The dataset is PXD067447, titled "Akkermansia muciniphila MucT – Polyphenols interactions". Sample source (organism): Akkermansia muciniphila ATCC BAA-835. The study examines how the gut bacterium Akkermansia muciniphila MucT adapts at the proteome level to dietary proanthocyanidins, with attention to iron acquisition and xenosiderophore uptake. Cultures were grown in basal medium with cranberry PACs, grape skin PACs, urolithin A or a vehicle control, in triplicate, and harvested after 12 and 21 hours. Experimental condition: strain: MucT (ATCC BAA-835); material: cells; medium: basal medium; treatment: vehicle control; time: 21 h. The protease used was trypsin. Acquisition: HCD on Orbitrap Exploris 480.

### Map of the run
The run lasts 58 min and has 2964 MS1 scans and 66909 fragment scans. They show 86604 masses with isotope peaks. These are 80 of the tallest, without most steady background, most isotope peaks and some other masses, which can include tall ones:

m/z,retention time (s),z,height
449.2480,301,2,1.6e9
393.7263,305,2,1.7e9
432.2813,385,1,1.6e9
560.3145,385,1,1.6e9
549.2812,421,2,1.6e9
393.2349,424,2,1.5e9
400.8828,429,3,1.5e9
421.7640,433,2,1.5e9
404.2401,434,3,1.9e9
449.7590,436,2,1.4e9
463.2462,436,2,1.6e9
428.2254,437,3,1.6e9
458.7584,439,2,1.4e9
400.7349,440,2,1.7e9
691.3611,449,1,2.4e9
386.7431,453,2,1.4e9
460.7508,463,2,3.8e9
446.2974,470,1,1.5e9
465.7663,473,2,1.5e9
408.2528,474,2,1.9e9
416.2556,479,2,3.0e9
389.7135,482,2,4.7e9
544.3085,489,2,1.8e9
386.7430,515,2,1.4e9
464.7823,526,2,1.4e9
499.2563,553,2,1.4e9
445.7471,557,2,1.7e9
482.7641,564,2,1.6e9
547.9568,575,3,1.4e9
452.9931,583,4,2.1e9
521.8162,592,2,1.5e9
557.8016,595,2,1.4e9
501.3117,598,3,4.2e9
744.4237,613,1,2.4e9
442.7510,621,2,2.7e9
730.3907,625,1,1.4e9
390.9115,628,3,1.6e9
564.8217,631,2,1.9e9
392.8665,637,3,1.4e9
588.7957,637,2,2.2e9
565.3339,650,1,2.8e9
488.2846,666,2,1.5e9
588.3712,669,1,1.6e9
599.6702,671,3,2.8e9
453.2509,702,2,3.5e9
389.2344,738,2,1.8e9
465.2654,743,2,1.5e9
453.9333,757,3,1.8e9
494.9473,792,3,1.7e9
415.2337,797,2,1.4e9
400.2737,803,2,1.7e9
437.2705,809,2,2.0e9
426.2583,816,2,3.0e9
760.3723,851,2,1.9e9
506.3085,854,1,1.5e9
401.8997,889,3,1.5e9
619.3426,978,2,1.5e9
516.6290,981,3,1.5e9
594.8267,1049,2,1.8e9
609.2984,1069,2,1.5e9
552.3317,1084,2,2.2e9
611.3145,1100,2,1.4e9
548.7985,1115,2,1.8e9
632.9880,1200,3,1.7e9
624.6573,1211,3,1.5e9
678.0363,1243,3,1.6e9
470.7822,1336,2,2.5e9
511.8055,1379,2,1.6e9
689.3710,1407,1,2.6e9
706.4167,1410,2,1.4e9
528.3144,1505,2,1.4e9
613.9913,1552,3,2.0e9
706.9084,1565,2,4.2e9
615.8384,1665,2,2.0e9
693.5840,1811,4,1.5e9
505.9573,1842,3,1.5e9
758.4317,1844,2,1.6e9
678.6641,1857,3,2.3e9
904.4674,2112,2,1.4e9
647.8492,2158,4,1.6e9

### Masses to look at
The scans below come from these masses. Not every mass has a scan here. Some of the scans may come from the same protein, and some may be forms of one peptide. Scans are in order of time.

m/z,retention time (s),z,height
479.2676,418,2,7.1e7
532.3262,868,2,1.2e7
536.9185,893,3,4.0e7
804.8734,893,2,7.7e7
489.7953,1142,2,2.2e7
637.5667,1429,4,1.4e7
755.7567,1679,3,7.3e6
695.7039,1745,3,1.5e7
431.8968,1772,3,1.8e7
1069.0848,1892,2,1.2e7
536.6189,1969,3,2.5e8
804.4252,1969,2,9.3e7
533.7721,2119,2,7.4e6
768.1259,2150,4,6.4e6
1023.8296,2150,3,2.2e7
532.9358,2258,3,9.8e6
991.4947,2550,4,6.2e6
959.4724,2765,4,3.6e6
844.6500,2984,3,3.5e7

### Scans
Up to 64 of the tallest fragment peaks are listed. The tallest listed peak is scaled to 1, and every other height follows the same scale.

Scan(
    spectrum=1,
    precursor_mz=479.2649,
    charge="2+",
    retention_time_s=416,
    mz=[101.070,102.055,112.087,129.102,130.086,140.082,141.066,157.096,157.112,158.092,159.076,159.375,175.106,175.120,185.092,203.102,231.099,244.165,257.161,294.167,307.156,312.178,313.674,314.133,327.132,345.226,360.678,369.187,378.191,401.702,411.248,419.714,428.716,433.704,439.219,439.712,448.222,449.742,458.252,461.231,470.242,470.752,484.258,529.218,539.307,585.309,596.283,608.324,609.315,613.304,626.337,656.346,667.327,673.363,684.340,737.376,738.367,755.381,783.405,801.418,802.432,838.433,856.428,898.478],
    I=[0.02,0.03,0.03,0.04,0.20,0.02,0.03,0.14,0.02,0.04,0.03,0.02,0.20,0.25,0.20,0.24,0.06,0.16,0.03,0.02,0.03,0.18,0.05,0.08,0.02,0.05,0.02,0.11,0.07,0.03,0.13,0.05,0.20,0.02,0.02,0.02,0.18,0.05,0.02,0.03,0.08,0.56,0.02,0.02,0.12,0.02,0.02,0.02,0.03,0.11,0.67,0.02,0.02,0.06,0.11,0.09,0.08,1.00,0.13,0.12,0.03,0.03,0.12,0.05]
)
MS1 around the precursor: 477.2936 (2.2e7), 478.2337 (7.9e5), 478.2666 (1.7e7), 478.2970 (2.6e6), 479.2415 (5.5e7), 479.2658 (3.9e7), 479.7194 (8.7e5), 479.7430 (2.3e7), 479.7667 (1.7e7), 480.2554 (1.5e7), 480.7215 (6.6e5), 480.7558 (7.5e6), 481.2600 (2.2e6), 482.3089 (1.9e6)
Matched peaks:
175.120 → y1 +R
345.226 → y3 +AV
673.363 → y6 +AQE
801.418 → y7 +Q
484.258 → b4
613.304 → b5 +E
307.156 → b5^2
684.340 → b6 +A
783.405 → b7 +V
158.092 → y1-NH3
257.161 → y2-NH3
585.309 → y5-NH3
656.346 → y6-NH3
596.283 → b5-NH3
667.327 → b6-NH3
470.752 → precursor-NH3^2
101.070 → imm. Q
102.055 → imm. E
112.087 → imm. R-NH3
Top candidate: RQAQEAVR (prob. 99%)
Probable co-eluting peptide: TTESQVHR (2+, m/z 479.24): b2 203.102, y2 312.178, y3 411.248, y4 539.307, y5 626.337, y6 755.381, y7 856.428

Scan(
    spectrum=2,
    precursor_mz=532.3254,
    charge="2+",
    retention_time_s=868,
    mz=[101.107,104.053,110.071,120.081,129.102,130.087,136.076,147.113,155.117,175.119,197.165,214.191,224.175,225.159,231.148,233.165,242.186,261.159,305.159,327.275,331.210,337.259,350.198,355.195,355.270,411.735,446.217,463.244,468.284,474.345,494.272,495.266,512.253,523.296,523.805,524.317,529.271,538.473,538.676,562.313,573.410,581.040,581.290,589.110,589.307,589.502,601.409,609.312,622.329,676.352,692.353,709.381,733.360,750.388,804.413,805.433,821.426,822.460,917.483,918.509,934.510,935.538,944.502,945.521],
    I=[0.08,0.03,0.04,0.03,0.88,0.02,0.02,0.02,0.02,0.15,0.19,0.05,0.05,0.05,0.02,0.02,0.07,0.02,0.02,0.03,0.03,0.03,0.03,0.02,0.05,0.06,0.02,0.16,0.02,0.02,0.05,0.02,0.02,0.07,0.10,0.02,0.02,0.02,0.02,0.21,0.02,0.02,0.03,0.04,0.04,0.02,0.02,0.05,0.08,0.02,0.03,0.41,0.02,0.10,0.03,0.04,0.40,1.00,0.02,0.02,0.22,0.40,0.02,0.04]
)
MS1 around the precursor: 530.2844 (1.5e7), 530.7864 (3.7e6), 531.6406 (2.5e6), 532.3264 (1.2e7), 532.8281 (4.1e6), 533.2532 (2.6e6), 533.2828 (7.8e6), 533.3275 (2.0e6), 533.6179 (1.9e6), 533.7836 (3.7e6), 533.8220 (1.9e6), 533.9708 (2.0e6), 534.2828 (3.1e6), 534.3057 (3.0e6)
Matched peaks:
175.119 → y1 +R
463.244 → y4 +GCK
562.313 → y5 +V
709.381 → y6 +F
355.195 → y6^2
822.460 → y7 +L
411.735 → y7^2
242.186 → b2 +KI
355.270 → b3 +L
601.409 → b5 +FV
446.217 → y4-NH3
692.353 → y6-NH3
805.433 → y7-NH3
224.175 → b2-H2O
225.159 → b2-NH3
337.259 → b3-H2O
101.107 → a1
214.191 → a2
327.275 → a3
573.410 → a5
233.165 → LF-CO internal
261.159 → LF internal
120.081 → imm. F
Top candidate: KILFVGCKR (prob. 99%)

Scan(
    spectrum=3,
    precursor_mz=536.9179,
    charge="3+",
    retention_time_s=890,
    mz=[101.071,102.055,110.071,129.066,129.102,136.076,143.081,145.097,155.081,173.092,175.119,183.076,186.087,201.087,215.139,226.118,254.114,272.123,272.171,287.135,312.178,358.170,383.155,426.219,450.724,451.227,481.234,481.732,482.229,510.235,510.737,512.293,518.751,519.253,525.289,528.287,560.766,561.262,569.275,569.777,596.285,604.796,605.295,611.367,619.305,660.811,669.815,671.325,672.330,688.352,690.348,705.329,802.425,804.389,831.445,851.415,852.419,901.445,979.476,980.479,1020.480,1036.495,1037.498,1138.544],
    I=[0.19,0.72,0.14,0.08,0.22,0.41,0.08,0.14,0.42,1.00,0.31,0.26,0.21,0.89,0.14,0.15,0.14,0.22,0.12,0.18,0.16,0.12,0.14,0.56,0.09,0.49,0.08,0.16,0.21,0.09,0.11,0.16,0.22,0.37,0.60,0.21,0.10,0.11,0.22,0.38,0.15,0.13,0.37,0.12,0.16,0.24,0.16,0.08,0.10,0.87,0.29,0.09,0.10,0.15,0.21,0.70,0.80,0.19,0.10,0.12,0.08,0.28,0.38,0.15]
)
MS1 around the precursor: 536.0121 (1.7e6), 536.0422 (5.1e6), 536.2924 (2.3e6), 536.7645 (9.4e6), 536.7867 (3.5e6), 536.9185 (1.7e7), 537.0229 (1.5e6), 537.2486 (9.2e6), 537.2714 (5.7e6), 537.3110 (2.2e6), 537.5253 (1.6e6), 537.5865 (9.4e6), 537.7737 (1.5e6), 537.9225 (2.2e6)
Matched peaks:
175.119 → y1 +R
312.178 → y2 +H
426.219 → y3 +N
525.289 → y4 +V
688.352 → y5 +Y
851.415 → y6 +Y
979.476 → y7 +Q
1036.495 → y8 +G
518.751 → y8^2
569.275 → y9^2 +T
604.796 → y10^2 +A
201.087 → b2 +EA
272.123 → b3 +A
671.325 → y5-NH3
481.732 → y7-NH3^2
510.235 → y8-NH3^2
560.766 → y9-NH3^2
596.285 → y10-NH3^2
183.076 → b2-H2O
254.114 → b3-H2O
383.155 → b4-H2O
102.055 → a1
173.092 → a2
143.081 → AA internal
186.087 → GQ internal
287.135 → TGQ internal
358.170 → ATGQ internal
101.071 → imm. Q
110.071 → imm. H
136.076 → imm. Y
510.737 → y8-NH3^2 iso1
Top candidate: EAAEATGQYYVNHR (prob. 99%)

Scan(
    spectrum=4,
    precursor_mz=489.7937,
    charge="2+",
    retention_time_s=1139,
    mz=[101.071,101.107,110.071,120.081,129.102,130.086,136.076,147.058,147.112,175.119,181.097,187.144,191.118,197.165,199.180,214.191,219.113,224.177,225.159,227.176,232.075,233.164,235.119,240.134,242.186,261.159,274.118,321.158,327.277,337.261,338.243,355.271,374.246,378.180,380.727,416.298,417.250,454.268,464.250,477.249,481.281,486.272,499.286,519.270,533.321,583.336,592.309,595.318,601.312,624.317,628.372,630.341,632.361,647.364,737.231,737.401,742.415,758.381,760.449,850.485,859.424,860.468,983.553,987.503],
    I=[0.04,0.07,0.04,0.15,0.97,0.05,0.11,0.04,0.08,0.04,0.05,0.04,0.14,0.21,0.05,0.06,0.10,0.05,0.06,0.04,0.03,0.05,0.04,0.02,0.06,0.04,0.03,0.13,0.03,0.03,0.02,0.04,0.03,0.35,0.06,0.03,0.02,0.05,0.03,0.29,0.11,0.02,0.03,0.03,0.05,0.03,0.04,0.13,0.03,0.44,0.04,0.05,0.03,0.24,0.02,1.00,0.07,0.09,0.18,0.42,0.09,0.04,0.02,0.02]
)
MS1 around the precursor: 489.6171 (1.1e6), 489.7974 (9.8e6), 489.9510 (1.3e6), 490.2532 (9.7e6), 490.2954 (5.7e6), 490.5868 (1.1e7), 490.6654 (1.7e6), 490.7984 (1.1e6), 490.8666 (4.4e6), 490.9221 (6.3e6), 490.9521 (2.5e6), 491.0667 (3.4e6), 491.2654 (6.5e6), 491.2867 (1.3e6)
Compared with scan 2, the neutral mass is about 85.06 Da lighter. Recurring here: scan 2's b2 and b3. Shifted by that mass: scan 2's y4 to 378.180 (y3 here), y5 to 477.249 (y4 here), y6 to 624.317 (y5 here), y7 to 737.401 (y6 here).
Matched peaks:
147.112 → y1 +K
321.158 → y2 +C(pam)
378.180 → y3 +G
477.249 → y4 +V
624.317 → y5 +F
737.401 → y6 +L
850.485 → y7 +I
242.186 → b2 +KI
355.271 → b3 +L
129.102 → y1-H2O
130.086 → y1-NH3
224.177 → b2-H2O
225.159 → b2-NH3
337.261 → b3-H2O
338.243 → b3-NH3
101.107 → a1
214.191 → a2
327.277 → a3
481.281 → precursor-NH3^2
199.180 → IL-CO internal
227.176 → IL internal
232.075 → GC(pam) internal
233.164 → LF-CO internal
261.159 → LF internal
374.246 → ILF internal
417.250 → LFVG internal
120.081 → imm. F
Top candidate: KILFVGC(pam)K (prob. 90%)

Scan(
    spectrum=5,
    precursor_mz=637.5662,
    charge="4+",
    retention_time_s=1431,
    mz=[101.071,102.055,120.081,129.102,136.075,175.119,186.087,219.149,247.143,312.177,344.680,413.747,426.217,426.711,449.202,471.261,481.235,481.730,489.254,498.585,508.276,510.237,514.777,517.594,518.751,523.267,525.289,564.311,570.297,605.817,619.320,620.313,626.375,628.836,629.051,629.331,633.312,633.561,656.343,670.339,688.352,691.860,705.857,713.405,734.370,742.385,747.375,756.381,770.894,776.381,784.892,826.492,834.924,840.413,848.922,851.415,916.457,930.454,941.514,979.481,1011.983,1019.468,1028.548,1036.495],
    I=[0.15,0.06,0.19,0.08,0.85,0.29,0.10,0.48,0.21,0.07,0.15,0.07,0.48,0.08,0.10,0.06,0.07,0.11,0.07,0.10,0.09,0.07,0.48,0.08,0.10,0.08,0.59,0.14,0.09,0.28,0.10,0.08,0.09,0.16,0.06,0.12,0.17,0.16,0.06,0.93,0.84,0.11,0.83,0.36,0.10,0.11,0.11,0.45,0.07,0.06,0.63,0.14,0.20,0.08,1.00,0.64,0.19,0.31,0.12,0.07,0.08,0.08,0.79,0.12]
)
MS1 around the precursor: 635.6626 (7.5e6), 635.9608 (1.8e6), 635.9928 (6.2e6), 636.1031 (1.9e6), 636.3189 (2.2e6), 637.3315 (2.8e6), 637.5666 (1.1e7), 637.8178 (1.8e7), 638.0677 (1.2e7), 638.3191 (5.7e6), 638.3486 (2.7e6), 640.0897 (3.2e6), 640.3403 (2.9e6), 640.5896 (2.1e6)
Compared with scan 3, the neutral mass is about 938.50 Da heavier. The peaks in common include that scan's y2, y3, y4, y5, y6, y7, y8 and y8^2.
Matched peaks:
175.119 → y1 +R
312.177 → y2 +H
426.217 → y3 +N
525.289 → y4 +V
688.352 → y5 +Y
344.680 → y5^2
851.415 → y6 +Y
979.481 → y7 +Q
1036.495 → y8 +G
518.751 → y8^2
570.297 → b10^2
605.817 → b11^2 +A
670.339 → b12^2 +E
705.857 → b13^2 +A
756.381 → b14^2 +T
784.892 → b15^2 +G
848.922 → b16^2 +Q
930.454 → b17^2 +Y
1011.983 → b18^2 +Y
481.730 → y7-NH3^2
1019.468 → y8-NH3
510.237 → y8-NH3^2
747.375 → b14-H2O^2
776.381 → b15-NH3^2
840.413 → b16-NH3^2
633.312 → precursor-NH3^4
186.087 → GQ internal
101.071 → imm. Q
102.055 → imm. E
136.075 → imm. Y
633.561 → precursor-NH3^4 iso1
Top candidate: RQAQEAVREAAEATGQYYVNHR (prob. 99%)

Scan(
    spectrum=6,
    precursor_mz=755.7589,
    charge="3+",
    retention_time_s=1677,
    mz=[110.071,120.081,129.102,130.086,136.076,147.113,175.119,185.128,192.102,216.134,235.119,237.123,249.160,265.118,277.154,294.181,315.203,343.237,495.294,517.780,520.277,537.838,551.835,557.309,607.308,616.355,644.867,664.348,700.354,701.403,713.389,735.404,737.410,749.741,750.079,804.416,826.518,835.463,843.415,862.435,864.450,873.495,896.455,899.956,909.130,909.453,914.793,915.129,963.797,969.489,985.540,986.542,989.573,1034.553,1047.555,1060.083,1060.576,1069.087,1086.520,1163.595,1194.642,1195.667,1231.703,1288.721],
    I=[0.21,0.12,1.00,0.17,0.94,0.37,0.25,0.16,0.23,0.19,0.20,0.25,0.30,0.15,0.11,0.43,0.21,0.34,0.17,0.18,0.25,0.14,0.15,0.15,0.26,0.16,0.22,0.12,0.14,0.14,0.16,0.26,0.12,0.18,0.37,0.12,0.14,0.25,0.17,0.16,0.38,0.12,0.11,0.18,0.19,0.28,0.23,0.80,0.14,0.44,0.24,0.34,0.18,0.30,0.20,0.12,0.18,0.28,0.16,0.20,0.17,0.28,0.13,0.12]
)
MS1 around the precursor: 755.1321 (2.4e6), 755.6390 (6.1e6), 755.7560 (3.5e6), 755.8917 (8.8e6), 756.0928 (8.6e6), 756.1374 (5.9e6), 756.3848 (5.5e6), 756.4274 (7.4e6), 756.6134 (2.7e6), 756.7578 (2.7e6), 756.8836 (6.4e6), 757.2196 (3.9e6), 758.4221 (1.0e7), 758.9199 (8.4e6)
Matched peaks:
147.113 → y1 +K
294.181 → y2 +F
520.277 → y4 +PE
607.308 → y5 +S
735.404 → y6 +K
864.450 → y7 +E
1034.553 → y9 +GI
517.780 → y9^2
1163.595 → y10 +E
1069.087 → y18^2
216.134 → b2 +KS
826.518 → b7
989.573 → b8 +Y
495.294 → b8^2
551.835 → b9^2 +L
1231.703 → b10 +E
616.355 → b10^2
1288.721 → b11 +G
644.867 → b11^2
701.403 → b12^2 +I
873.495 → b15^2 +EKS
986.542 → b17^2 +PE
1060.083 → b18^2 +F
129.102 → y1-H2O
130.086 → y1-NH3
277.154 → y2-NH3
1060.576 → y18-NH3^2
750.079 → precursor-NH3^3
120.081 → imm. F
136.076 → imm. Y
Top candidate: KSIERLVYLEGIEKSPEFK (prob. 99%)

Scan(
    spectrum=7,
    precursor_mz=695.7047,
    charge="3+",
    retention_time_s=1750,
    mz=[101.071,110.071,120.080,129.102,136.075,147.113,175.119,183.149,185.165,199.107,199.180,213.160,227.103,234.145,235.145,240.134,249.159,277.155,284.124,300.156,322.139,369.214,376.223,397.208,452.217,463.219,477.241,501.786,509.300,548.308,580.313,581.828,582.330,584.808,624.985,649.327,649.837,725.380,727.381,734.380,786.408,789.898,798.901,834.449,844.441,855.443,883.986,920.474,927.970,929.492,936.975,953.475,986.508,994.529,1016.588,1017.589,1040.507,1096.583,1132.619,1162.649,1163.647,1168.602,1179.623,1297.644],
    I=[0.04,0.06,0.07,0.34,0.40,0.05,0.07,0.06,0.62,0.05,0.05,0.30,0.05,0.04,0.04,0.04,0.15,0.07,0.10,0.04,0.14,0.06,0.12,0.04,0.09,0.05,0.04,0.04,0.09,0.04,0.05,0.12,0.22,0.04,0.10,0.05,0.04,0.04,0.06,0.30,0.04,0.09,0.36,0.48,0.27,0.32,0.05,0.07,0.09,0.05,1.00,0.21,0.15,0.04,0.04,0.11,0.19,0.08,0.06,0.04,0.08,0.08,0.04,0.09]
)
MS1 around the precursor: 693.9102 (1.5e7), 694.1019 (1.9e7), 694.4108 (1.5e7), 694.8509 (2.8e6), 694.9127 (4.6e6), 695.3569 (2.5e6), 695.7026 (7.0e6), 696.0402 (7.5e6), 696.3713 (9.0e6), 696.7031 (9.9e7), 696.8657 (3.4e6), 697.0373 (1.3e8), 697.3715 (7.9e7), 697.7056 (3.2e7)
Matched peaks:
147.113 → y1 +K
234.145 → y2 +S
452.217 → y4 +SM
580.313 → y5 +K
727.381 → y6 +F
953.475 → y8 +PE
477.241 → y8^2
1040.507 → y9 +S
1168.602 → y10 +K
584.808 → y10^2
1297.644 → y11 +E
649.327 → y11^2
734.380 → y13^2 +GI
798.901 → y14^2 +E
855.443 → y15^2 +L
936.975 → y16^2 +Y
624.985 → y16^3
986.508 → y17^2 +V
213.160 → b2 +LV
376.223 → b3 +Y
1132.619 → b10
129.102 → y1-H2O
725.380 → y13-H2O^2
789.898 → y14-H2O^2
927.970 → y16-H2O^2
185.165 → a2
199.107 → PE-CO internal
227.103 → PE internal
249.159 → YL-CO internal
277.155 → YL internal
300.156 → LEG internal
463.219 → YLEG internal
120.080 → imm. F
136.075 → imm. Y
Top candidate: LVYLEGIEKSPEFKSMSK (prob. 99%)

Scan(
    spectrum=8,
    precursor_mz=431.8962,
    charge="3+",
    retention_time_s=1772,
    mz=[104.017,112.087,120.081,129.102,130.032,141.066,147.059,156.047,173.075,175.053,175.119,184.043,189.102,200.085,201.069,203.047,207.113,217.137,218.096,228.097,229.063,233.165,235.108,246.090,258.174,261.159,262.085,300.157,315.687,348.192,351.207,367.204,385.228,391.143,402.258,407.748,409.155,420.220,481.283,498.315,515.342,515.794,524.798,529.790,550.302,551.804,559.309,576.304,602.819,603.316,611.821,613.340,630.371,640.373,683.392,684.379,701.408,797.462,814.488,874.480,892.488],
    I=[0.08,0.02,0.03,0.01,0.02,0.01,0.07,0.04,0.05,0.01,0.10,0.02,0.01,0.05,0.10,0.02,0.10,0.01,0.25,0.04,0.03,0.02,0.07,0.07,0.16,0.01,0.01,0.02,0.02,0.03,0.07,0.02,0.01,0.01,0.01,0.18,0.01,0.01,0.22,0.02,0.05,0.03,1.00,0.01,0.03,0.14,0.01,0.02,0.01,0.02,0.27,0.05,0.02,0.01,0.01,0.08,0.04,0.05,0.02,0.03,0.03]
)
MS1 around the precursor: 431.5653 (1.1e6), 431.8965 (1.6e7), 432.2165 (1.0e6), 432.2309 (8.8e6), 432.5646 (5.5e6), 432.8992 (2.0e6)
Matched peaks:
175.119 → y1 +R
402.258 → y3 +AR
515.342 → y4 +L
258.174 → y4^2
630.371 → y5 +D
315.687 → y5^2
701.408 → y6 +A
351.207 → y6^2
814.488 → y7 +L
407.748 → y7^2
481.283 → y8^2 +F
524.798 → y9^2 +S
611.821 → y10^2 +C(pam)
246.090 → b2 +AC(pam)
385.228 → y3-NH3
498.315 → y4-NH3
613.340 → y5-NH3
683.392 → y6-H2O
684.379 → y6-NH3
797.462 → y7-NH3
515.794 → y9-H2O^2
602.819 → y10-H2O^2
218.096 → a2
207.113 → SF-CO internal
233.165 → FL-CO internal
235.108 → SF internal
261.159 → FL internal
262.085 → C(pam)S internal
300.157 → LAD internal
348.192 → SFL internal
391.143 → C(pam)SF-H2O internal
409.155 → C(pam)SF internal
112.087 → imm. R-NH3
120.081 → imm. F
Top candidate: AC(pam)SFLADLARR (prob. 75%); alternatively anything else (prob. 25%)

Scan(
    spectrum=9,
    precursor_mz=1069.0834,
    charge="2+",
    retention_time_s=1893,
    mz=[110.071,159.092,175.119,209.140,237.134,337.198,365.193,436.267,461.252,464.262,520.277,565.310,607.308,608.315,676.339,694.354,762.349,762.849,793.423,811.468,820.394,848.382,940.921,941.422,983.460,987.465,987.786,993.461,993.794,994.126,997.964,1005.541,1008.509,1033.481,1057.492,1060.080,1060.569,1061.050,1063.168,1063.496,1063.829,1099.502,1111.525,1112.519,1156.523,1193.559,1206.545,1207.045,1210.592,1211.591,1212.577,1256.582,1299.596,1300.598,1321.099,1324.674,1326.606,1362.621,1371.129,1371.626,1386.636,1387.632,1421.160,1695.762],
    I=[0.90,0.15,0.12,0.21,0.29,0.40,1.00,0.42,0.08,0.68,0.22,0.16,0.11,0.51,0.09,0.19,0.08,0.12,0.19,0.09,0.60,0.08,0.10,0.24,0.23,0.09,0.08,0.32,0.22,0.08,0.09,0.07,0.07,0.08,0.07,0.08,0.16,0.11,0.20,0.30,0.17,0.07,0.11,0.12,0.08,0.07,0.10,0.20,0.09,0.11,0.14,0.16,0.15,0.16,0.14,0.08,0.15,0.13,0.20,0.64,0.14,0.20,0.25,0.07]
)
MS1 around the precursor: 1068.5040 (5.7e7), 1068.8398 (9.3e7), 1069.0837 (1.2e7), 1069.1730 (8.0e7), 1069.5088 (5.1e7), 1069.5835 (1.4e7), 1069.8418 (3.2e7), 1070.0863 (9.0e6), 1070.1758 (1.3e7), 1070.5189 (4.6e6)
Matched peaks:
520.277 → y4
607.308 → y5 +S
1060.080 → precursor-H2O^2
1060.569 → precursor-NH3^2
Top candidate: SIERLVYLEGIEKSPEFK (prob. 60%); alternatively anything else (prob. 40%)
Probable co-eluting peptide: AGVHVTEVTNMAIWGNHSSTQYPDFTNAR (3+, m/z 1068.51): y1 175.119, b4 365.193, b5 464.262, b6 565.310, y5 608.315, b7 694.354, b8 793.423, y7 820.394, y8 983.460, b10 1008.509, b12 1210.592, y11 1299.596, y12 1386.636

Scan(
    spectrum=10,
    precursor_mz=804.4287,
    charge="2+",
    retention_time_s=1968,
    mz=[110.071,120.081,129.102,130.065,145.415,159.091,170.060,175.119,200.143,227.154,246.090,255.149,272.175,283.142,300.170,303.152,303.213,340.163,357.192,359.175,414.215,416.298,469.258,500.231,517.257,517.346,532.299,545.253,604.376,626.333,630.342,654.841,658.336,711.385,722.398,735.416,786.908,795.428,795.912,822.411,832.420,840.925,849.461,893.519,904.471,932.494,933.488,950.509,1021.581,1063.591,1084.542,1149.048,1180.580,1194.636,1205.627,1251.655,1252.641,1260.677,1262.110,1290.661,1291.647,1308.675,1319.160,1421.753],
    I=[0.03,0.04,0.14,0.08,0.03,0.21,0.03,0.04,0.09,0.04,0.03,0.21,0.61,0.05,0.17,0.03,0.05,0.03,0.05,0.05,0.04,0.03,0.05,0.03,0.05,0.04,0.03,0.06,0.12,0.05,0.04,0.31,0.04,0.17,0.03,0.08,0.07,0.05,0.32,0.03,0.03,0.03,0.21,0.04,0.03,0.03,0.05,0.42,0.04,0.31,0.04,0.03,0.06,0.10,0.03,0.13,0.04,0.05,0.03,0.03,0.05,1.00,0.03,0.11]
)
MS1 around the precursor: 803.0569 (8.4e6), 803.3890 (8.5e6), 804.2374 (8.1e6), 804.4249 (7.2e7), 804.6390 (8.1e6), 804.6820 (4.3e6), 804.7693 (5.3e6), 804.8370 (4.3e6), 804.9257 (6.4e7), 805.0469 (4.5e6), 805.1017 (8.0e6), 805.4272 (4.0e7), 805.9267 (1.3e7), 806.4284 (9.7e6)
Matched peaks:
303.213 → y2 +RK
416.298 → y3 +I
517.346 → y4 +T
604.376 → y5 +S
735.416 → y6 +M
849.461 → y7 +N
950.509 → y8 +T
1063.591 → y9 +L
532.299 → y9^2
1194.636 → y10 +M
1251.655 → y11 +G
626.333 → y11^2
1308.675 → y12 +G
654.841 → y12^2
1421.753 → y13 +L
711.385 → y13^2
300.170 → b2 +WL
357.192 → b3 +G
414.215 → b4 +G
545.253 → b5 +M
658.336 → b6 +L
129.102 → y1-H2O
932.494 → y8-H2O
933.488 → y8-NH3
1290.661 → y12-H2O
1291.647 → y12-NH3
272.175 → a2
517.257 → a5
630.342 → a6
795.912 → precursor-NH3^2
246.090 → NM internal
359.175 → LGGM internal
159.091 → imm. W
Top candidate: WLGGMLTNMSTIRK (prob. 90%)

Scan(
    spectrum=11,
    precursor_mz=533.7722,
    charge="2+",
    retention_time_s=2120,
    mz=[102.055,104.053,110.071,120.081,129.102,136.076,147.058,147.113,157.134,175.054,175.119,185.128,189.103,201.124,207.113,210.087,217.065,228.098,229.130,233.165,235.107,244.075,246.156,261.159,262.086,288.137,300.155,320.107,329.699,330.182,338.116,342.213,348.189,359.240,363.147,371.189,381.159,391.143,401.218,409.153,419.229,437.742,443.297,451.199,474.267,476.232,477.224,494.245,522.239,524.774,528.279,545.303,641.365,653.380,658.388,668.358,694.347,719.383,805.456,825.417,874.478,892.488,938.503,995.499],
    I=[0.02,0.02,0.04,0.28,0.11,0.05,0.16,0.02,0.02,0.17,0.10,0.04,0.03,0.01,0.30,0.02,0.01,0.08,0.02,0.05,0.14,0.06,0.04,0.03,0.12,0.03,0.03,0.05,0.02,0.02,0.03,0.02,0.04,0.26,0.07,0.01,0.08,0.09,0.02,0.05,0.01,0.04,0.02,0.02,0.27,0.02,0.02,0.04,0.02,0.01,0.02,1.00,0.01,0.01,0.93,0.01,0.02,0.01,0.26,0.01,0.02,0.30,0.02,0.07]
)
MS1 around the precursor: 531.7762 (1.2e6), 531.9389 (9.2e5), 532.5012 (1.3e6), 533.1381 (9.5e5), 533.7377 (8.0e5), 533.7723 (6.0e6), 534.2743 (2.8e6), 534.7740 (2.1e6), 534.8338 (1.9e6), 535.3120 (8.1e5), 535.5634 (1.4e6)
Matched peaks:
175.119 → y1 +R
246.156 → y2 +A
359.240 → y3 +L
474.267 → y4 +D
545.303 → y5 +A
658.388 → y6 +L
329.699 → y6^2
805.456 → y7 +F
892.488 → y8 +S
995.499 → y9 +C
175.054 → b2 +AC
262.086 → b3 +S
409.153 → b4 +F
522.239 → b5 +L
229.130 → y2-NH3
342.213 → y3-NH3
528.279 → y5-NH3
641.365 → y6-NH3
874.478 → y8-H2O
437.742 → y8-H2O^2
244.075 → b3-H2O
391.143 → b4-H2O
147.058 → a2
381.159 → a4
494.245 → a5
157.134 → LA-CO internal
185.128 → LA internal
207.113 → SF-CO internal
233.165 → FL-CO internal
235.107 → SF internal
261.159 → FL internal
300.155 → LAD internal
320.107 → CSF-H2O internal
330.182 → SFL-H2O internal
338.116 → CSF internal
348.189 → SFL internal
371.189 → ADLA internal
419.229 → SFLA internal
451.199 → CSFL internal
120.081 → imm. F
Top candidate: ACSFLADLAR (prob. 99%)

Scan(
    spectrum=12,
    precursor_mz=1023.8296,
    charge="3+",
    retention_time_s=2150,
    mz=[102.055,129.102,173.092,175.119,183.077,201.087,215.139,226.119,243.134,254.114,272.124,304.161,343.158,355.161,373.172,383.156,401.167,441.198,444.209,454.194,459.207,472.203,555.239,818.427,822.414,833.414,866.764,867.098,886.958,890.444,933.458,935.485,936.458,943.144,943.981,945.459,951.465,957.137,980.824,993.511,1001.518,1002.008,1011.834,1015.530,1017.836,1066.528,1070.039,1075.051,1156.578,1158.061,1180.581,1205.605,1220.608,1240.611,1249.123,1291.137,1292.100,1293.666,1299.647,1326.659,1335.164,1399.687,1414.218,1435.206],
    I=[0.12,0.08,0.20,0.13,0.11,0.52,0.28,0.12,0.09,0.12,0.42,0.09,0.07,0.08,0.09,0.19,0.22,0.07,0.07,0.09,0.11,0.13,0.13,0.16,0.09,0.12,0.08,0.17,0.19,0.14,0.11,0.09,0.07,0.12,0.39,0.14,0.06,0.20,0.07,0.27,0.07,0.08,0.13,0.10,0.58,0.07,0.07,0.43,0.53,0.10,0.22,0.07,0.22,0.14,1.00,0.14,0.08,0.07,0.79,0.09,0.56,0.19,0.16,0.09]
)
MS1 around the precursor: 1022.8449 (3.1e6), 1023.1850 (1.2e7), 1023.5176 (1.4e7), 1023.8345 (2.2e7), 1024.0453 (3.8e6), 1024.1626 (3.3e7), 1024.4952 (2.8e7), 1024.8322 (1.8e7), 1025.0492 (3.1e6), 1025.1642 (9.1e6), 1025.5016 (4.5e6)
Compared with scan 3, the neutral mass is about 1460.74 Da heavier. The peaks in common include that scan's b2, b3 and y1. Shifted by that mass, divided by the ion's charge: that scan's y8^2 to 1249.123 (y21^2 here), y9^2 to 1299.647 (y22^2 here), y10^2 to 1335.164 (y23^2 here).
Matched peaks:
175.119 → y1 +R
304.161 → y5^2
822.414 → y7 +TN
935.485 → y8 +L
1066.528 → y9 +M
1180.581 → y11 +GG
1293.666 → y12 +L
818.427 → y14^2 +RW
886.958 → y15^2 +H
943.981 → y16^2 +N
993.511 → y17^2 +V
1075.051 → y18^2 +Y
1156.578 → y19^2 +Y
1220.608 → y20^2 +Q
1249.123 → y21^2 +G
1299.647 → y22^2 +T
1335.164 → y23^2 +A
1399.687 → y24^2 +E
933.458 → y24^3
1435.206 → y25^2 +A
957.137 → y25^3
201.087 → b2 +EA
272.124 → b3 +A
401.167 → b4 +E
472.203 → b5 +A
945.459 → b16^2
1240.611 → y21-NH3^2
1291.137 → y22-NH3^2
1326.659 → y23-NH3^2
183.077 → b2-H2O
254.114 → b3-H2O
383.156 → b4-H2O
454.194 → b5-H2O
555.239 → b6-H2O
936.458 → b16-H2O^2
102.055 → a1
173.092 → a2
373.172 → a4
444.209 → a5
1017.836 → precursor-H2O^3
215.139 → LT internal
343.158 → AAEA internal
Top candidate: EAAEATGQYYVNHRWLGGMLTNMSTIR (prob. 99%)

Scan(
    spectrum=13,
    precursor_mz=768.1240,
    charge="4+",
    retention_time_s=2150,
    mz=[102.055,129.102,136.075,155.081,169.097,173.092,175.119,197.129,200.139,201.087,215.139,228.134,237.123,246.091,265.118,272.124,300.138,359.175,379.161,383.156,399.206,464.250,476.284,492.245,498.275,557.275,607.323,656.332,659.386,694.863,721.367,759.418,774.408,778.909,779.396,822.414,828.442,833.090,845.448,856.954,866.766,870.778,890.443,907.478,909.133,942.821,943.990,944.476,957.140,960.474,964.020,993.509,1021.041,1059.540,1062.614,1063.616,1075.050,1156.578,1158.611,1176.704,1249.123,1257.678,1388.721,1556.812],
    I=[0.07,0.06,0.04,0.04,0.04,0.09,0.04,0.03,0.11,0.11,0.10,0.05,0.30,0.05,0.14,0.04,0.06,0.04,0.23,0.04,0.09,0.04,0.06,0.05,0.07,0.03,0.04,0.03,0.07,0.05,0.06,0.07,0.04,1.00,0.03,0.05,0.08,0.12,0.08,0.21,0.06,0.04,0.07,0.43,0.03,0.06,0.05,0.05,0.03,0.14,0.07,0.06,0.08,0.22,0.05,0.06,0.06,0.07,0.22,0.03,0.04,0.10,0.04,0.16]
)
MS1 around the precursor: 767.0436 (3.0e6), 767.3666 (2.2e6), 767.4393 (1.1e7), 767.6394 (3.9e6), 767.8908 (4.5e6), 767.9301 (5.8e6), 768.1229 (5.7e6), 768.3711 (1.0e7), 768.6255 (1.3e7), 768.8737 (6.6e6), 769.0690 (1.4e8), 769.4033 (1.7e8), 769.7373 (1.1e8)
The same neutral mass as scan 12, at another charge and at about the same time. The peaks in common include that scan's y1, y7, y16^2, y17^2, y18^2, y19^2, y21^2 and y25^3.
Matched peaks:
175.119 → y1 +R
476.284 → y4 +STI
607.323 → y5 +M
721.367 → y6 +N
822.414 → y7 +T
943.990 → y16^2
993.509 → y17^2 +V
1075.050 → y18^2 +Y
1156.578 → y19^2 +Y
1249.123 → y21^2 +GQ
833.090 → y21^3
866.766 → y22^3 +T
890.443 → y23^3 +A
957.140 → y25^3 +AE
201.087 → b2 +EA
272.124 → b3 +A
383.156 → b4-H2O
102.055 → a1
173.092 → a2
136.075 → imm. Y
Top candidate: EAAEATGQYYVNHRWLGGMLTNMSTIR (prob. 99%)
Probable co-eluting peptide: TYNITGVPAMVVVDADGKELGR (3+, m/z 769.07): b2 265.118, b3 379.161, b4 492.245, y6 659.386, y7 774.408, y8 845.448, y9 960.474, y10 1059.540, y11 1158.611, y12 1257.678, y13 1388.721, y15 1556.812

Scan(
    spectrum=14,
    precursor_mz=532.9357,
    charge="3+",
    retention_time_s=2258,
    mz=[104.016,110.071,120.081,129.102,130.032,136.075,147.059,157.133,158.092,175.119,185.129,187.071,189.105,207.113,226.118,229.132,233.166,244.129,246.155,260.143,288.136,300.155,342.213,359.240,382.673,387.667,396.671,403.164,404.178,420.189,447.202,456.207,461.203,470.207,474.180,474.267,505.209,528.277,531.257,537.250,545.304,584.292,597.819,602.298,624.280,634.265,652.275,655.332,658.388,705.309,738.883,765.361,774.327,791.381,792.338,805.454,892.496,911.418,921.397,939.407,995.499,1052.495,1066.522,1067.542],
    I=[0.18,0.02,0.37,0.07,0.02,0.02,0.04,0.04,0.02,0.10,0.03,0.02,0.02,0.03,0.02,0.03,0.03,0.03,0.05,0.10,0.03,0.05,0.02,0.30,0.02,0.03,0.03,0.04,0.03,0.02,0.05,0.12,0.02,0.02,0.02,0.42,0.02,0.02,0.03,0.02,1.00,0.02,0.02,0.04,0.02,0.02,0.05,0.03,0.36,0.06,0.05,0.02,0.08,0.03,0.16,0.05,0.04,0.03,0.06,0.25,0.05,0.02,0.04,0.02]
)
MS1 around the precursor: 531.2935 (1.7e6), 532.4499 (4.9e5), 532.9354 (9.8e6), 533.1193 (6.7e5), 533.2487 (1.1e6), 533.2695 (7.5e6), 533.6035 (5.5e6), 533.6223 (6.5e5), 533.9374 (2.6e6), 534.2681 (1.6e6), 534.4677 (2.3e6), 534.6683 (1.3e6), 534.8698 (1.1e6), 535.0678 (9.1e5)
Relative to scan 11, the neutral mass is about 530.26 Da heavier. Shared peaks include that scan's y2, y3, y4, y5, y6, y7, y8 and y9. Shifted by that mass: that scan's b2 to 705.309 (b6 here), b3 to 792.338 (b7 here), b4 to 939.407 (b8 here), b5 to 1052.495 (b9 here).
Matched peaks:
175.119 → y1 +R
246.155 → y2 +A
359.240 → y3 +L
474.267 → y4 +D
545.304 → y5 +A
658.388 → y6 +L
805.454 → y7 +F
892.496 → y8 +S
995.499 → y9 +C
597.819 → y11^2 +KA
655.332 → y12^2 +D
288.136 → b2 +C(pam)L
403.164 → b3 +D
531.257 → b4 +K
602.298 → b5 +A
705.309 → b6 +C
792.338 → b7 +S
396.671 → b7^2
939.407 → b8 +F
470.207 → b8^2
1052.495 → b9 +L
158.092 → y1-NH3
229.132 → y2-NH3
342.213 → y3-NH3
528.277 → y5-NH3
584.292 → b5-H2O
774.327 → b7-H2O
387.667 → b7-H2O^2
921.397 → b8-H2O
461.203 → b8-H2O^2
147.059 → a1
260.143 → a2
157.133 → LA-CO internal
185.129 → LA internal
187.071 → AD internal
244.129 → DK internal
300.155 → LAD internal
120.081 → imm. F
Top candidate: C(pam)LDKACSFLADLAR (prob. 70%); alternatively anything else (prob. 30%)

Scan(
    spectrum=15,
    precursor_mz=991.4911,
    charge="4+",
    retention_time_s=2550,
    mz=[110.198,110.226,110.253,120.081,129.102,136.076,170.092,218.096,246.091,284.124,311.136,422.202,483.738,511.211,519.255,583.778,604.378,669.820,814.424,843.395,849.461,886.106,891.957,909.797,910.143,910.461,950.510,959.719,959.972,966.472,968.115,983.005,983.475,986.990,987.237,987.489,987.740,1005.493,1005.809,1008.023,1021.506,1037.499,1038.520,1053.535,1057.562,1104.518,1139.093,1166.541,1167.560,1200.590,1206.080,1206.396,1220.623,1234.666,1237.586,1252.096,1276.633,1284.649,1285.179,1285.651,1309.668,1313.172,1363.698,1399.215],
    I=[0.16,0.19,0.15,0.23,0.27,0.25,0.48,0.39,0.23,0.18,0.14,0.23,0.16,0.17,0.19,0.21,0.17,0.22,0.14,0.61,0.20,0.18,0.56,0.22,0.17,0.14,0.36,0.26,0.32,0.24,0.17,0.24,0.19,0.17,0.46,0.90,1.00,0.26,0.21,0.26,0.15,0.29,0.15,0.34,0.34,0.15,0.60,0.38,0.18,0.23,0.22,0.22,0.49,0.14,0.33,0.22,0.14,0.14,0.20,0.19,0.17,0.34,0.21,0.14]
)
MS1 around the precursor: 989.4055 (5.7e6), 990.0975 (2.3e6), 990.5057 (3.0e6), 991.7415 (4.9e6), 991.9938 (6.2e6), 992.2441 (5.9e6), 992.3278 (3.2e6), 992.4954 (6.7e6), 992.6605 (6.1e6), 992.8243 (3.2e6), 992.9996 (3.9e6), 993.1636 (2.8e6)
Relative to scan 10, the neutral mass is about 2355.09 Da heavier. The peaks in common include scan 10's y5, y7 and y8.
Matched peaks:
604.378 → y5
849.461 → y7 +NM
950.510 → y8 +T
1008.023 → y17^2
1057.562 → y18^2 +V
1139.093 → y19^2 +Y
1220.623 → y20^2 +Y
1284.649 → y21^2 +Q
1313.172 → y22^2 +G
1363.698 → y23^2 +T
1399.215 → y24^2 +A
311.136 → b3 +(pyro)-QAQ
511.211 → b5 +EA
966.472 → b9
483.738 → b9^2
1037.499 → b10 +A
519.255 → b10^2
1166.541 → b11 +E
583.778 → b11^2
1237.586 → b12 +A
669.820 → b13^2 +T
129.102 → y1-H2O
986.990 → precursor-H2O^4
987.237 → precursor-NH3^4
246.091 → GGM internal
136.076 → imm. Y
987.489 → precursor-NH3^4 iso1
987.740 → precursor-NH3^4 iso2
Top candidate: (pyro)-QAQEAVREAAEATGQYYVNHRWLGGMLTNMSTIRK (prob. 90%)

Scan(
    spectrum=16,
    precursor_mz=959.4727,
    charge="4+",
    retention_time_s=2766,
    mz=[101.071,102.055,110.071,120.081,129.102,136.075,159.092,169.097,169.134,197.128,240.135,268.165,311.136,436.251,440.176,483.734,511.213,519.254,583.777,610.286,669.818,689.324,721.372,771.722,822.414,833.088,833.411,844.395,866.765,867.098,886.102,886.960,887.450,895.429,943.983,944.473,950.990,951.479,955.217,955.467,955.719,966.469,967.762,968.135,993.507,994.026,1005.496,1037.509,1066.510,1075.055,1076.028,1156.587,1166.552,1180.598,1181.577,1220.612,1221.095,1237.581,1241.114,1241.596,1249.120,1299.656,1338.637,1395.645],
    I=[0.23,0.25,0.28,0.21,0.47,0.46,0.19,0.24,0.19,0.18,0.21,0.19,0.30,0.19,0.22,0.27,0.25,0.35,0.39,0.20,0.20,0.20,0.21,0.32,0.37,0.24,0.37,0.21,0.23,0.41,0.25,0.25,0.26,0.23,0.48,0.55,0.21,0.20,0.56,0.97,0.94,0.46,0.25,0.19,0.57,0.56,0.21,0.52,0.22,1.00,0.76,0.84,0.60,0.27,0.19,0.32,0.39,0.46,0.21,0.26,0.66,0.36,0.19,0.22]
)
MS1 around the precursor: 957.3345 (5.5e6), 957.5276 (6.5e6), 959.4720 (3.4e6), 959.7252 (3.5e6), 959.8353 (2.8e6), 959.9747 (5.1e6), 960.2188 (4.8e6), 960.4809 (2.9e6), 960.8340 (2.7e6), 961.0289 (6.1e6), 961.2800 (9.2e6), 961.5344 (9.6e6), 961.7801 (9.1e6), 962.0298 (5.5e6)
Relative to scan 15, this peptide measures about 128.07 Da lighter. Shared peaks include that scan's b9, b9^2, b10, b10^2, b11, b11^2, b12 and b13^2. Shifted by that mass, divided by the ion's charge: scan 15's y7 to 721.372 (y6 here), y17^2 to 943.983 (y16^2 here), y18^2 to 993.507 (y17^2 here), y19^2 to 1075.055 (y18^2 here), y20^2 to 1156.587 (y19^2 here).
Matched peaks:
721.372 → y6
822.414 → y7 +T
1180.598 → y11
886.960 → y15^2
943.983 → y16^2 +N
993.507 → y17^2 +V
1075.055 → y18^2 +Y
1156.587 → y19^2 +Y
1220.612 → y20^2 +Q
1249.120 → y21^2 +G
833.088 → y21^3
1299.656 → y22^2 +T
866.765 → y22^3
311.136 → b3 +(pyro)-QAQ
440.176 → b4 +E
511.213 → b5 +A
610.286 → b6 +V
895.429 → b8 +RE
966.469 → b9 +A
483.734 → b9^2
1037.509 → b10 +A
519.254 → b10^2
1166.552 → b11 +E
583.777 → b11^2
1237.581 → b12 +A
1338.637 → b13 +T
669.818 → b13^2
1395.645 → b14 +G
1066.510 → y18-NH3^2
689.324 → b14-H2O^2
955.217 → precursor-NH3^4
101.071 → imm. Q
102.055 → imm. E
110.071 → imm. H
136.075 → imm. Y
159.092 → imm. W
867.098 → y22^3 iso1
955.467 → precursor-NH3^4 iso1
955.719 → precursor-NH3^4 iso2
Top candidate: (pyro)-QAQEAVREAAEATGQYYVNHRWLGGMLTNMSTIR (prob. 90%)

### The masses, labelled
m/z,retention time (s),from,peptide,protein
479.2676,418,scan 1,RQAQEAVR,rpsB
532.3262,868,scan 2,KILFVGCKR,rpsB
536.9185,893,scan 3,EAAEATGQYYVNHR,rpsB
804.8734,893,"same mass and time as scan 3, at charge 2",EAAEATGQYYVNHR,rpsB
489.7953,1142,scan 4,KILFVGC(pam)K,rpsB
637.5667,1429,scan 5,RQAQEAVREAAEATGQYYVNHR,rpsB
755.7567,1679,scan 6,KSIERLVYLEGIEKSPEFK,rpsB
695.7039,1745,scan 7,LVYLEGIEKSPEFKSMSK,rpsB
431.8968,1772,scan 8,AC(pam)SFLADLARR (uncertain),"rpsB, if the peptide is right"
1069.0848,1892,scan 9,SIERLVYLEGIEKSPEFK (uncertain),"rpsB, if the peptide is right"
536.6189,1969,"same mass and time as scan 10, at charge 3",WLGGMLTNMSTIRK,rpsB
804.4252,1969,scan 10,WLGGMLTNMSTIRK,rpsB
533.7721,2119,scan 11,ACSFLADLAR,rpsB
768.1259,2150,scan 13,EAAEATGQYYVNHRWLGGMLTNMSTIR,rpsB
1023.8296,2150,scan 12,EAAEATGQYYVNHRWLGGMLTNMSTIR,rpsB
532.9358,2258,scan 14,C(pam)LDKACSFLADLAR (uncertain),"rpsB, if the peptide is right"
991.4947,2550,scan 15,(pyro)-QAQEAVREAAEATGQYYVNHRWLGGMLTNMSTIRK,rpsB
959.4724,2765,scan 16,(pyro)-QAQEAVREAAEATGQYYVNHRWLGGMLTNMSTIR,rpsB
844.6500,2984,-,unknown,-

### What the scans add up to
- Scans 1, 2, 3, 4, 5, 6, 7, 10, 11, 12, 13, 15 and 16: 12 peptides of Small ribosomal subunit protein uS2 (rpsB, B2UPX6). These scans cover residues 53-62 and 66-131 of its 231 residues. Scans 8, 9 and 14 may belong here too.